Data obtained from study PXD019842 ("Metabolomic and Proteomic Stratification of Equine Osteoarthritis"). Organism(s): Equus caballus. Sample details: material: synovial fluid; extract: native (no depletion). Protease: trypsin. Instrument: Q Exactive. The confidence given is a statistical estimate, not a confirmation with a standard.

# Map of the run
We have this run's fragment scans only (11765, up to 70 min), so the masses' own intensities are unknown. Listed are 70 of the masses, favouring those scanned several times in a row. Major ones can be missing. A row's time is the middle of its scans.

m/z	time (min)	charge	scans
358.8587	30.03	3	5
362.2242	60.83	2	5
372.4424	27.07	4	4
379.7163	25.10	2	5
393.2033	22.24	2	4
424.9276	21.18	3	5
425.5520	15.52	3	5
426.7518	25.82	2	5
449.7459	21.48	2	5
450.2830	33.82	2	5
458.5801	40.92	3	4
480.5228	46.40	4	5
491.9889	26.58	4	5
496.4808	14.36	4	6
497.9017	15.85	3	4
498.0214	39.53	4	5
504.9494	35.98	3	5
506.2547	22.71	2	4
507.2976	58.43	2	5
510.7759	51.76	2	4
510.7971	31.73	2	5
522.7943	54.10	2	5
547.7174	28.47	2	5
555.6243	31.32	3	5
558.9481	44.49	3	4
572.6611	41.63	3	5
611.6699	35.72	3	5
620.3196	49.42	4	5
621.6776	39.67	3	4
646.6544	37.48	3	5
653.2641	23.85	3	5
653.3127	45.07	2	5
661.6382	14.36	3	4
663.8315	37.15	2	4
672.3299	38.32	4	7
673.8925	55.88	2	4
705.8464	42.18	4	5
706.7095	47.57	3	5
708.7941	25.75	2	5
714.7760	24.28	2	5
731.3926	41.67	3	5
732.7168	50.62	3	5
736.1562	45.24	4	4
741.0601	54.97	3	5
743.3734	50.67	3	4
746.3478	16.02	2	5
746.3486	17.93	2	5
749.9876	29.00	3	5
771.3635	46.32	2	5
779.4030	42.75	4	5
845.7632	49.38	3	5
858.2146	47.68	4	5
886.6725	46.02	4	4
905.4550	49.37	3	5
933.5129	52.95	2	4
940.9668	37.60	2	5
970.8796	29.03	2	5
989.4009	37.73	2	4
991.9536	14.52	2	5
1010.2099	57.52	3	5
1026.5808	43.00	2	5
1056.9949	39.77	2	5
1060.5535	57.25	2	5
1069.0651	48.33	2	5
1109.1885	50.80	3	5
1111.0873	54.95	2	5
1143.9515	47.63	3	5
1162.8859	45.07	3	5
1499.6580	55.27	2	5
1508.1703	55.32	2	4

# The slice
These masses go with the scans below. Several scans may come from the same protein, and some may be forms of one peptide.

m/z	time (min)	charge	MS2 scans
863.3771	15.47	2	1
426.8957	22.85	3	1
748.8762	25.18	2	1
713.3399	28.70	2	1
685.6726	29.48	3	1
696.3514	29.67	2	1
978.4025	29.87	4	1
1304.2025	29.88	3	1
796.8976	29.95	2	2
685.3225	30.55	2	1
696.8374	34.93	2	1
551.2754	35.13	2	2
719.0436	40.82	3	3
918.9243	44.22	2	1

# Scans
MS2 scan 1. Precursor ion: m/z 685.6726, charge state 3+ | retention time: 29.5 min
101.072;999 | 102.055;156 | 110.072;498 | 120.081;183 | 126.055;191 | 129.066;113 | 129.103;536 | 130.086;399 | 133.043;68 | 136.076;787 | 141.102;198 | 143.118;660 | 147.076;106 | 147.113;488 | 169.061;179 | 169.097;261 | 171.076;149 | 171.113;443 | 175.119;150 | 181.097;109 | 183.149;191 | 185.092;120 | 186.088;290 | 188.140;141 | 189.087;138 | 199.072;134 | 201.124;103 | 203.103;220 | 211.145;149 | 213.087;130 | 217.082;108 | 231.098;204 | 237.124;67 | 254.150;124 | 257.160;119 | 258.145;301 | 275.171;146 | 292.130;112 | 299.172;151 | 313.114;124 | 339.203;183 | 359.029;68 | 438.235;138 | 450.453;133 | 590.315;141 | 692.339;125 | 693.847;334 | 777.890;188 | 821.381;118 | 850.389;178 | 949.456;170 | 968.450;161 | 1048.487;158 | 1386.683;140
Suggested sequence: LGQSDPAPLQHQMDVYQK (fairly high, 90%)
Protein: Transketolase (TKT, A0A9L0SW60)
Peak assignments: y_1 (147.113), y_2 (275.171), y_3 (438.235), y_8 (1048.487), y_11 (1386.683), y_11(2+) (693.847), y_13(2+) (777.890), b_2 (171.113), b_3 (299.172), y_1-H2O (129.103), y_1-NH3 (130.086), y_2-H2O (257.160), y_2-NH3 (258.145), a_2 (143.118), internal PA-CO (141.102), internal PA (169.097), internal PL-CO (183.149), internal DP-CO (185.092), internal GQ (186.088), internal PL (211.145), internal DP (213.087), internal YQ (292.130), internal PLQ (339.203), immonium Q (101.072), immonium H (110.072), immonium Y (136.076)

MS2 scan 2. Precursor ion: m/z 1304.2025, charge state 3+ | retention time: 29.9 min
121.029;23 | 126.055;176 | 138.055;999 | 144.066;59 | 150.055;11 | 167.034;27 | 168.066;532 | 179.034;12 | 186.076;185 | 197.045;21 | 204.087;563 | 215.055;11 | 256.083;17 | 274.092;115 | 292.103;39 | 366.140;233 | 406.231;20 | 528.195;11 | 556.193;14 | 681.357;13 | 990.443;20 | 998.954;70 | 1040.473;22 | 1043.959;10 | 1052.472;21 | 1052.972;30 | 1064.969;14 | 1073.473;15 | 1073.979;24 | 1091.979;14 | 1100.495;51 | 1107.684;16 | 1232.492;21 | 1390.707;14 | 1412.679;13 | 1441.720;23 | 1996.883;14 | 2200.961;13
Suggested sequence: unidentified

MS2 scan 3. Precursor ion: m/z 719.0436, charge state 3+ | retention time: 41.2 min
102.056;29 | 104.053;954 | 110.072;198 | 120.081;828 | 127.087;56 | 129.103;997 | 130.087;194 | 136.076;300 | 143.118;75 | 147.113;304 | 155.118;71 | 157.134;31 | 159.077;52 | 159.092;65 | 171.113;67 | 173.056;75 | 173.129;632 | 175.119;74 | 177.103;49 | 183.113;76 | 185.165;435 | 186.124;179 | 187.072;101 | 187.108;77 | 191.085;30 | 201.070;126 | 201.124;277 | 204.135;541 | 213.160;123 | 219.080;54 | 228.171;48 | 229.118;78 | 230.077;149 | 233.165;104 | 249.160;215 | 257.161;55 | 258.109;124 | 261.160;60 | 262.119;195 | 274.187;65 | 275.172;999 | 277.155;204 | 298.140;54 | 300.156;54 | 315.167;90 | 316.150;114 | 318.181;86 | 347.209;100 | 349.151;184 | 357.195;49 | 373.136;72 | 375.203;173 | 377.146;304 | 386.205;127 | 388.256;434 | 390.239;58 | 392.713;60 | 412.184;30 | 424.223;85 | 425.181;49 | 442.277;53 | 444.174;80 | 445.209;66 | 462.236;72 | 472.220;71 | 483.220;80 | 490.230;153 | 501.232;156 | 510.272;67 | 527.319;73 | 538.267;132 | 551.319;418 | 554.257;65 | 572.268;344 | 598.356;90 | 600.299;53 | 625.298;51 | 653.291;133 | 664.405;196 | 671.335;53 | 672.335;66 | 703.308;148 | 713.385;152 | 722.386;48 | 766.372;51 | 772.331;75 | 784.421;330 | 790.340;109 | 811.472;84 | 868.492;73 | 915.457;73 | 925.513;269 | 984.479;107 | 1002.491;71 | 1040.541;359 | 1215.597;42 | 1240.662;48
Suggested sequence: IVKGEADAMSLDGGFIYIAGK (high, 99%)
Protein: Serotransferrin (TF, P27425)
Peak assignments: y_1 (147.113), y_2 (204.135), y_3 (275.172), y_4 (388.256), y_5 (551.319), y_6 (664.405), y_7 (811.472), y_8 (868.492), y_9 (925.513), y_10 (1040.541), y_12 (1240.662), b_2 (213.160), b_5 (527.319), b_6 (598.356), b_7 (713.385), b_7(2+) (357.195), b_8 (784.421), b_8(2+) (392.713), b_9 (915.457), b_10 (1002.491), y_1-H2O (129.103), y_1-NH3 (130.087), y_2-H2O (186.124), y_2-NH3 (187.108), y_3-H2O (257.161), b_10-H2O (984.479), a_2 (185.165), internal GE-CO (159.077), internal DG (173.056), internal SL-CO (173.129), internal SL-H2O (183.113), internal GE (187.072), internal MS-CO (191.085), internal MS-H2O (201.070), internal SL (201.124), internal MS (219.080), internal VK (228.171), internal LD (229.118), internal DGG (230.077), internal FI-CO (233.165), internal IY-CO (249.160), internal GEA (258.109), internal FI (261.160), internal GGF (262.119), internal IY (277.155), internal SLD-H2O (298.140), internal KGE (315.167), internal SLD (316.150), internal GFI (318.181), internal GEAD (373.136), internal GGFI (375.203), internal DGGF (377.146), internal KGEA (386.205), internal IYI (390.239), internal FIY (424.223), immonium E (102.056), immonium M (104.053), immonium F (120.081), immonium Y (136.076)

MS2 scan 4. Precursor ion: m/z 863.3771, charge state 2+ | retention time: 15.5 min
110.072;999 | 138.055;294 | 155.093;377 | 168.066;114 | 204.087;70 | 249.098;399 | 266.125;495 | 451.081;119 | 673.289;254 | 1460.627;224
Suggested sequence: HQTVEQNTDGRNPDD (low, 60%)
Protein: Serotransferrin (TF, P27425), if the peptide is right
Peak assignments: y_6 (673.289), y_13 (1460.627), b_2 (266.125), b_2-NH3 (249.098), immonium H (110.072)

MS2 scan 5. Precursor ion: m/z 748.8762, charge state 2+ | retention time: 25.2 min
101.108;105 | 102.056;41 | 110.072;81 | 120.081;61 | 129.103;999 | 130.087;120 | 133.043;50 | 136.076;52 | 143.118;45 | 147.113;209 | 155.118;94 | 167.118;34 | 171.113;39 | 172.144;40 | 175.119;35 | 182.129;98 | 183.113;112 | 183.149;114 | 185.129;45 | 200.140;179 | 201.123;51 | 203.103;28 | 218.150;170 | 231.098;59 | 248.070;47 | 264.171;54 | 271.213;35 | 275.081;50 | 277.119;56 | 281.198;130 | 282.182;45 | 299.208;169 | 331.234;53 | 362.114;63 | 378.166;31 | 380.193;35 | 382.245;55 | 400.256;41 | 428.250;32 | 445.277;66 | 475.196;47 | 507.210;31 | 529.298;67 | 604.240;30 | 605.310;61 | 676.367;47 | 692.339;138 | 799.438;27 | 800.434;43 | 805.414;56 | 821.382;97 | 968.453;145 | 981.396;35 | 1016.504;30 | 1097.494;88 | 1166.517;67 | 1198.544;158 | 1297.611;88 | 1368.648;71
Suggested sequence: KAVTEFESC[+57.0215]NLAK (high, 99%)
Protein: a variant or close relative of Serotransferrin (TF, P27425)
Peak assignments: y_1 (147.113), y_2 (218.150), y_3 (331.234), y_4 (445.277), y_5 (605.310), y_6 (692.339), y_7 (821.382), y_8 (968.453), y_9 (1097.494), y_10 (1198.544), y_11 (1297.611), y_12 (1368.648), b_2 (200.140), b_3 (299.208), b_4 (400.256), b_5 (529.298), b_6 (676.367), b_7 (805.414), b_10 (1166.517), y_1-H2O (129.103), y_1-NH3 (130.087), y_2-NH3 (201.123), y_4-NH3 (428.250), b_2-H2O (182.129), b_2-NH3 (183.113), b_3-H2O (281.198), b_3-NH3 (282.182), b_4-H2O (382.245), a_1 (101.108), a_2 (172.144), a_3 (271.213), internal AV-CO (143.118), internal AV (171.113), internal LA (185.129), internal TE-CO (203.103), internal TE (231.098), internal SC[+57.0215] (248.070), internal C[+57.0215]N (275.081), internal EF (277.119), internal SC[+57.0215]N (362.114), internal TEF (378.166), internal SC[+57.0215]NL (475.196), internal TEFE (507.210), immonium E (102.056), immonium F (120.081), immonium C(cam) (133.043)

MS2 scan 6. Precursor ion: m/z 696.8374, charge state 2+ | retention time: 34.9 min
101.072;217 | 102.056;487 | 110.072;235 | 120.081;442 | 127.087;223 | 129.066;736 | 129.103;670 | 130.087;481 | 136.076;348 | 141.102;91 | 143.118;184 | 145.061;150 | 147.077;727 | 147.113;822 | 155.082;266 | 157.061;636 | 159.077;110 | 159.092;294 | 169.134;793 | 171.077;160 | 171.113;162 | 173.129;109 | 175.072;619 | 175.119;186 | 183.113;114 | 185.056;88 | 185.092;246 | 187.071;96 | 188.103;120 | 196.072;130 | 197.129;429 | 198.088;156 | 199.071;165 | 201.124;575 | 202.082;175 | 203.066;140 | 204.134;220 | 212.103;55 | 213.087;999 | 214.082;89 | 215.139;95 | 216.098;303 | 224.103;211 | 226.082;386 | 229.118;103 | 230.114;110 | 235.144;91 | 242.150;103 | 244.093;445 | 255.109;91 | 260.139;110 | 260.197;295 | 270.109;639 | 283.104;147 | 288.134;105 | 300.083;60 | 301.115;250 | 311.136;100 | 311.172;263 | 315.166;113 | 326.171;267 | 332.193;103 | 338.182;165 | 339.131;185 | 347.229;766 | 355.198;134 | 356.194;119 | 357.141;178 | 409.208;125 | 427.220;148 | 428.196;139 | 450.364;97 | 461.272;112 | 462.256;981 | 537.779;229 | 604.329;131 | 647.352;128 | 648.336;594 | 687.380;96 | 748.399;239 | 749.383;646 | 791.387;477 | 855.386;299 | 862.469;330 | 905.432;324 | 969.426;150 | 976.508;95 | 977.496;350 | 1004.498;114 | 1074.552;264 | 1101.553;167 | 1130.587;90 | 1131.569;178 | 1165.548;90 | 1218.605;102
Suggested sequence: SSSGPDLTWN[+0.9840]SLK (high, 98%)
Protein: a variant or close relative of Serotransferrin (TF, P27425)
Peak assignments: y_1 (147.113), y_2 (260.197), y_3 (347.229), y_4 (462.256), y_5 (648.336), y_6 (749.383), y_7 (862.469), y_8 (977.496), y_9 (1074.552), y_9(2+) (537.779), y_10 (1131.569), y_11 (1218.605), b_2 (175.072), y_1-H2O (129.103), y_1-NH3 (130.087), b_2-H2O (157.061), b_3-H2O (244.093), b_4-H2O (301.115), a_2 (147.077), internal GPD (270.109), internal PDL (326.171), internal SGPD (357.141), internal PDLT (427.220), immonium W (159.092)

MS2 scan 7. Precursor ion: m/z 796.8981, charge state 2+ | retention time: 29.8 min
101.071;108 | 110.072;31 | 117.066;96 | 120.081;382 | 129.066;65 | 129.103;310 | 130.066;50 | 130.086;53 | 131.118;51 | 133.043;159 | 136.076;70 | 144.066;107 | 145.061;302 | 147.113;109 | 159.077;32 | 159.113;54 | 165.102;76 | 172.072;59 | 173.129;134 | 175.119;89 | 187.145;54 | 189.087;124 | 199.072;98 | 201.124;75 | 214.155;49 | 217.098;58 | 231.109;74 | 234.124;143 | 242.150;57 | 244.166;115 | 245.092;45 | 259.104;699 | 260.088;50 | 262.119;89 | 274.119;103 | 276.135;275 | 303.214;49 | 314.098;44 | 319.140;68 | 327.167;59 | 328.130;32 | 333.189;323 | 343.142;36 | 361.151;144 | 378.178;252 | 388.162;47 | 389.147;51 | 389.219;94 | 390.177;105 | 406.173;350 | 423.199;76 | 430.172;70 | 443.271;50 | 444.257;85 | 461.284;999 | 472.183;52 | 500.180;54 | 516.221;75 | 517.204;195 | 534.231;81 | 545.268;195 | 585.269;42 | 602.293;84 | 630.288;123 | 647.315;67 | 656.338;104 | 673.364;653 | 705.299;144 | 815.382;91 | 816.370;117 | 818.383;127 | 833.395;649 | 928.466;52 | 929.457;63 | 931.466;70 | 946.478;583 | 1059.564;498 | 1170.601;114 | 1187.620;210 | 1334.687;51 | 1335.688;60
Suggested sequence: SGNFQLLC[+57.0215]PDGTRK (high, 99%)
Protein: a variant or close relative of Serotransferrin (TF, P27425)
Peak assignments: y_1 (147.113), y_2 (303.214), y_4 (461.284), y_6 (673.364), y_7 (833.395), y_8 (946.478), y_9 (1059.564), y_10 (1187.620), y_11 (1334.687), b_2 (145.061), b_3 (259.104), b_4 (406.173), b_5 (534.231), b_6 (647.315), y_1-H2O (129.103), y_1-NH3 (130.086), y_4-H2O (443.271), y_4-NH3 (444.257), y_6-NH3 (656.338), y_7-H2O (815.382), y_7-NH3 (816.370), y_8-H2O (928.466), y_8-NH3 (929.457), y_10-NH3 (1170.601), b_4-H2O (388.162), b_4-NH3 (389.147), b_5-H2O (516.221), b_5-NH3 (517.204), b_6-NH3 (630.288), a_2 (117.066), a_3 (231.109), a_4 (378.178), internal GT (159.077), internal GN (172.072), internal QL-CO (214.155), internal NF-CO (234.124), internal QL (242.150), internal NF (262.119), internal FQ (276.135), internal GNF (319.140), internal FQL (389.219), internal NFQ (390.177), immonium Q (101.071), immonium F (120.081), immonium C(cam) (133.043), y_11 M+1 (1335.688)

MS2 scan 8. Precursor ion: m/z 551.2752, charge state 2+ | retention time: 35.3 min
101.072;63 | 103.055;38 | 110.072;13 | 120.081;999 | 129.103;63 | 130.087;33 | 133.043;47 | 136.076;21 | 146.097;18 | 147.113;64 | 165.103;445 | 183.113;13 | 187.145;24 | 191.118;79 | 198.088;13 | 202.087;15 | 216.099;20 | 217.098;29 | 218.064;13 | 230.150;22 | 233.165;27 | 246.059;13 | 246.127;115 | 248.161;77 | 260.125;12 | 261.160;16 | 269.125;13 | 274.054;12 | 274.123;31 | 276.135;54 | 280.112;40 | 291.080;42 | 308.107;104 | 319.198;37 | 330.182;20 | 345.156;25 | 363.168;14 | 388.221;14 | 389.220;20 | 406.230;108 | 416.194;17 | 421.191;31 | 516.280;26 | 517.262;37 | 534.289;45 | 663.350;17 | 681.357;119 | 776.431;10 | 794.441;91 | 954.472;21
Suggested sequence: FC[+57.0215]LFQSATK (high, 99%)
Protein: Serotransferrin (TF, P27425)
Peak assignments: y_1 (147.113), y_2 (248.161), y_3 (319.198), y_4 (406.230), y_5 (534.289), y_6 (681.357), y_7 (794.441), y_8 (954.472), b_2 (308.107), b_3 (421.191), y_1-H2O (129.103), y_1-NH3 (130.087), y_2-H2O (230.150), y_4-H2O (388.221), y_5-H2O (516.280), y_5-NH3 (517.262), y_6-H2O (663.350), y_7-H2O (776.431), a_2 (280.112), internal QS-H2O (198.088), internal QS (216.099), internal LF-CO (233.165), internal C[+57.0215]L-CO (246.127), internal SAT (260.125), internal LF (261.160), internal C[+57.0215]L (274.123), internal FQ (276.135), internal FQS-H2O (345.156), internal FQS (363.168), internal LFQ (389.220), immonium Q (101.072), immonium F (120.081), immonium C(cam) (133.043)

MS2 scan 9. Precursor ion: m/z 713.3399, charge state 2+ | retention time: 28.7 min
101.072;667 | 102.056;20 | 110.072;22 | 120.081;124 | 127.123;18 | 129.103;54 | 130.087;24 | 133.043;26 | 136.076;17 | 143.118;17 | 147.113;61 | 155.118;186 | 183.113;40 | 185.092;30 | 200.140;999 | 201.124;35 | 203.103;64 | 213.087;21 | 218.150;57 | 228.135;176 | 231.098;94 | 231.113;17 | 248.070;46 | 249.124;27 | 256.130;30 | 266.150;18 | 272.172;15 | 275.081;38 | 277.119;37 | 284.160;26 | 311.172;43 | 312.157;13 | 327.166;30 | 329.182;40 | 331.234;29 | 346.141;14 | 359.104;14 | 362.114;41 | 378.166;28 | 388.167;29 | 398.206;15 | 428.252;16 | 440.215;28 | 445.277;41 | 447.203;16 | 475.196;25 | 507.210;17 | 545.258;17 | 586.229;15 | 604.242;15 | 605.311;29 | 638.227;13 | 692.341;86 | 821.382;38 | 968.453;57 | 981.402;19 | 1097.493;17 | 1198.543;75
Compared with scan 5, this peptide measures about 71.07 Da lighter. Shared peaks include that scan's y_2, y_3, y_4, y_5, y_6, y_8, y_9 and y_10. Moved by the same mass: scan 5's b_3 to 228.135 (b_2 here), b_4 to 329.182 (b_3 here).
Suggested sequence: [+57.0215]-AVTEFESC[+57.0215]NLAK (medium, 70%)
Protein: a variant or close relative of Serotransferrin (TF, P27425), if the peptide is right
Peak assignments: y_1 (147.113), y_2 (218.150), y_3 (331.234), y_4 (445.277), y_5 (605.311), y_6 (692.341), y_8 (968.453), y_9 (1097.493), y_10 (1198.543), b_2 (228.135), b_3 (329.182), b_8 (981.402), y_1-H2O (129.103), y_1-NH3 (130.087), y_2-NH3 (201.124), y_4-NH3 (428.252), b_3-H2O (311.172), b_4-H2O (440.215), a_1 (101.072), a_2 (200.140), internal TE-CO (203.103), internal TE-H2O (213.087), internal TE (231.098), internal SC[+57.0215] (248.070), internal EF-CO (249.124), internal C[+57.0215]N (275.081), internal EF (277.119), internal SC[+57.0215]N (362.114), internal TEF (378.166), internal C[+57.0215]NL (388.167), internal SC[+57.0215]NL (475.196), internal TEFE (507.210), immonium E (102.056), immonium F (120.081), immonium C(cam) (133.043)

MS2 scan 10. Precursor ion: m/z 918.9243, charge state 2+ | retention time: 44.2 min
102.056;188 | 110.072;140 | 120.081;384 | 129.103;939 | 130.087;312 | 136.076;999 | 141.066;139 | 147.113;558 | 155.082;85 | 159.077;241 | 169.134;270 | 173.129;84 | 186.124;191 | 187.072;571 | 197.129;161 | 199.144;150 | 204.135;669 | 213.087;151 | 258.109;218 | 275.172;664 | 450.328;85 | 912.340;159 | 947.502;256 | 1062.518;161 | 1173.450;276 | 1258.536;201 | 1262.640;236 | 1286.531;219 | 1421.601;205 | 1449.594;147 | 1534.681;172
Against scan 3, the neutral mass is about 318.27 Da lighter. Recurring here: that scan's y_1, y_2 and y_3.
Suggested sequence: GEADAMSLDGGFIYIAGK with a sodium ion in place of a proton (+21.982 Da); the site is not settled (fairly high, 90%)
Protein: Serotransferrin (TF, P27425)
Peak assignments: y_1 (147.113), y_2 (204.135), y_3 (275.172), y_10 (1062.518), y_12 (1262.640), b_2 (187.072), b_3 (258.109), b_9 (912.340), b_12 (1173.450), b_13 (1286.531), b_14 (1449.594), y_1-H2O (129.103), y_1-NH3 (130.087), y_2-H2O (186.124), a_2 (159.077), a_13 (1258.536), a_14 (1421.601), immonium E (102.056), immonium F (120.081), immonium Y (136.076)

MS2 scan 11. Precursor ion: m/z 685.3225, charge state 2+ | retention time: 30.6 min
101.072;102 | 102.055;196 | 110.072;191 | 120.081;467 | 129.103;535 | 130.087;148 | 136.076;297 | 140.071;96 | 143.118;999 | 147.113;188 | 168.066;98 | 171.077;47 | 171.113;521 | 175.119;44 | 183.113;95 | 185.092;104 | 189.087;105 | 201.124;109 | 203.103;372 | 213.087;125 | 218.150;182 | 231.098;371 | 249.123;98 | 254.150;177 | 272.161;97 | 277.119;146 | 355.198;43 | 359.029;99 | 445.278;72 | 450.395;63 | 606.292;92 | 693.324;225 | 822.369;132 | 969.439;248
Suggested sequence: AVTEFESC[+57.0215]N[+0.9840]LAK (fairly high, 95%)
Protein: a variant or close relative of Serotransferrin (TF, P27425)
Peak assignments: y_1 (147.113), y_2 (218.150), y_5 (606.292), y_6 (693.324), y_7 (822.369), y_8 (969.439), b_2 (171.113), b_3 (272.161), y_1-H2O (129.103), y_1-NH3 (130.087), y_2-NH3 (201.124), b_3-H2O (254.150), a_2 (143.118), internal TE-CO (203.103), internal TE-H2O (213.087), internal TE (231.098), internal EF-CO (249.123), internal EF (277.119), immonium E (102.055), immonium F (120.081)

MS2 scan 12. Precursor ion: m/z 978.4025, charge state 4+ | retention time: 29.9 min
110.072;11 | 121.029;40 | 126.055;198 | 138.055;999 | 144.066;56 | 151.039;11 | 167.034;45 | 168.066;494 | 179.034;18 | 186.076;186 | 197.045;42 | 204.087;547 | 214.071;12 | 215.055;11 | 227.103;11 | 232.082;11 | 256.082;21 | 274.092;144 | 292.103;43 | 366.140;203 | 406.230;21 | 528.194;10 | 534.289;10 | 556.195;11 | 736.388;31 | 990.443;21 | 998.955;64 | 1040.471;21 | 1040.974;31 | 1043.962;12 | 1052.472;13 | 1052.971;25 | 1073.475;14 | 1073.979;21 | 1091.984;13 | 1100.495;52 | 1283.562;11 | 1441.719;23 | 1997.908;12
Suggested sequence: not identified

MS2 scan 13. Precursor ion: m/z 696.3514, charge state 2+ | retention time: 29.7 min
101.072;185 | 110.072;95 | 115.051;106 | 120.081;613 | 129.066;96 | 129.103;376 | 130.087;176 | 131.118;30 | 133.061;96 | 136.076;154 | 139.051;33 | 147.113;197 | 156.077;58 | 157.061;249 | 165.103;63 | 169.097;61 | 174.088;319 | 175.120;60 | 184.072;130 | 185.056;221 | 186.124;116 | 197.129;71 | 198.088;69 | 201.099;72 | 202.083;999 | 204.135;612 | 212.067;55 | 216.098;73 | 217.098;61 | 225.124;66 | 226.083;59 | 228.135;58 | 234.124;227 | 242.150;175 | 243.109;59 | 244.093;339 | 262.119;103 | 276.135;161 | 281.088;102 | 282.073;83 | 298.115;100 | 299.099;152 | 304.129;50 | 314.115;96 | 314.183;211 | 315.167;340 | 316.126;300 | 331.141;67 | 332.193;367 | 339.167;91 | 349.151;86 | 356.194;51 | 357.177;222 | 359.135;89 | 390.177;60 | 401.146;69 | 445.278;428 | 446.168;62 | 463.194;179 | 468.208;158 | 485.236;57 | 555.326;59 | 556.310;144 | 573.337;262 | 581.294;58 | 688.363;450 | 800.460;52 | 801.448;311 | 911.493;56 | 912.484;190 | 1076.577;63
Suggested sequence: NSNFQLN[+0.9840]QLQGK (high, 99%)
Protein: Serotransferrin (TF, P27425)
Peak assignments: y_1 (147.113), y_2 (204.135), y_3 (332.193), y_4 (445.278), y_5 (573.337), y_6 (688.363), y_7 (801.448), y_9 (1076.577), b_2 (202.083), b_3 (316.126), b_4 (463.194), y_1-H2O (129.103), y_1-NH3 (130.087), y_2-H2O (186.124), y_3-H2O (314.183), y_3-NH3 (315.167), y_5-NH3 (556.310), y_8-NH3 (912.484), b_2-H2O (184.072), b_2-NH3 (185.056), b_3-H2O (298.115), b_3-NH3 (299.099), b_4-NH3 (446.168), a_2 (174.088), internal N[+0.9840]Q-CO (216.098), internal NF-CO (234.124), internal QL (242.150), internal N[+0.9840]Q (244.093), internal NF (262.119), internal FQ (276.135), internal SNF-H2O (331.141), internal SNF (349.151), internal QLN[+0.9840] (357.177), internal NFQ (390.177), internal QLN[+0.9840]Q (485.236), immonium Q (101.072), immonium F (120.081)

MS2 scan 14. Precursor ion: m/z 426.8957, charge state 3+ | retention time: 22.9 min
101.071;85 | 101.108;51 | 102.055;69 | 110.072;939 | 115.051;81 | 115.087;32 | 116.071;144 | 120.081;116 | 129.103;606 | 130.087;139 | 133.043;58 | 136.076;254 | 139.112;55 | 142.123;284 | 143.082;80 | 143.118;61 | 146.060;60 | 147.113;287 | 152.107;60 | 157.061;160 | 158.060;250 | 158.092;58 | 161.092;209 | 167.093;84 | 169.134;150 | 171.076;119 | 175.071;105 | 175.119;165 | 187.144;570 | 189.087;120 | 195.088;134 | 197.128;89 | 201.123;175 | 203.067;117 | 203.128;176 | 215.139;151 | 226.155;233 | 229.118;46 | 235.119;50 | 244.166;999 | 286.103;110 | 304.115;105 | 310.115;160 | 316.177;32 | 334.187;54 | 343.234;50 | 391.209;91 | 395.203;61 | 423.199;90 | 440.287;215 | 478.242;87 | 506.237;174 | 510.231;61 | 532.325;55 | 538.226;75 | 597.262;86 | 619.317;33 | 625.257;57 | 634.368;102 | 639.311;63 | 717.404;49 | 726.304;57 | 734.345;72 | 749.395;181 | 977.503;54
Suggested sequence: ITSDLDGHPVPK (high, 99%)
Protein: Transketolase (TKT, A0A9L0SW60)
Peak assignments: y_1 (147.113), y_2 (244.166), y_3 (343.234), y_4 (440.287), y_6 (634.368), y_7 (749.395), y_9 (977.503), b_2 (215.139), y_1-H2O (129.103), y_1-NH3 (130.087), y_2-H2O (226.155), b_2-H2O (197.128), a_2 (187.144), internal TSD-H2O (286.103), internal TSD (304.115), internal DGH (310.115), internal HPV (334.187), internal GHPV (391.209), internal LDGH (423.199), immonium K (101.108), immonium H (110.072)

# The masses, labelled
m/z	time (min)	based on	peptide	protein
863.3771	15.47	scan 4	HQTVEQNTDGRNPDD (uncertain)	TF, if the peptide is right
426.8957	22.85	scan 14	ITSDLDGHPVPK	TKT
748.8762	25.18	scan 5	KAVTEFESC[+57.0215]NLAK	a variant or close relative of TF
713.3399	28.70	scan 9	[+57.0215]-AVTEFESC[+57.0215]NLAK (uncertain)	a variant or close relative of TF, if the peptide is right
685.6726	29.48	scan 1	LGQSDPAPLQHQMDVYQK	TKT
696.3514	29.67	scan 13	NSNFQLN[+0.9840]QLQGK	TF
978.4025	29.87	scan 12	unassigned	-
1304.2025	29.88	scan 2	unassigned	-
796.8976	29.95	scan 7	SGNFQLLC[+57.0215]PDGTRK	a variant or close relative of TF
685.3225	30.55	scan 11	AVTEFESC[+57.0215]N[+0.9840]LAK	a variant or close relative of TF
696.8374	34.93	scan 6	SSSGPDLTWN[+0.9840]SLK	a variant or close relative of TF
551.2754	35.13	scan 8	FC[+57.0215]LFQSATK	TF
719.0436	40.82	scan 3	IVKGEADAMSLDGGFIYIAGK	TF
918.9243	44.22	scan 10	GEADAMSLDGGFIYIAGK plus a sodium ion in place of a proton (+21.982 Da), site not determined	TF

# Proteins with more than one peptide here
- Scans 1 and 14: 2 peptides of Transketolase (TKT, A0A9L0SW60). These scans cover residues 103-114 and 187-204 of its 706 residues.
- Scans 3, 5, 6, 7, 8, 10, 11 and 13: 8 peptides of Serotransferrin (TF, P27425) or of its close relatives. Scans 4 and 9 may belong here too.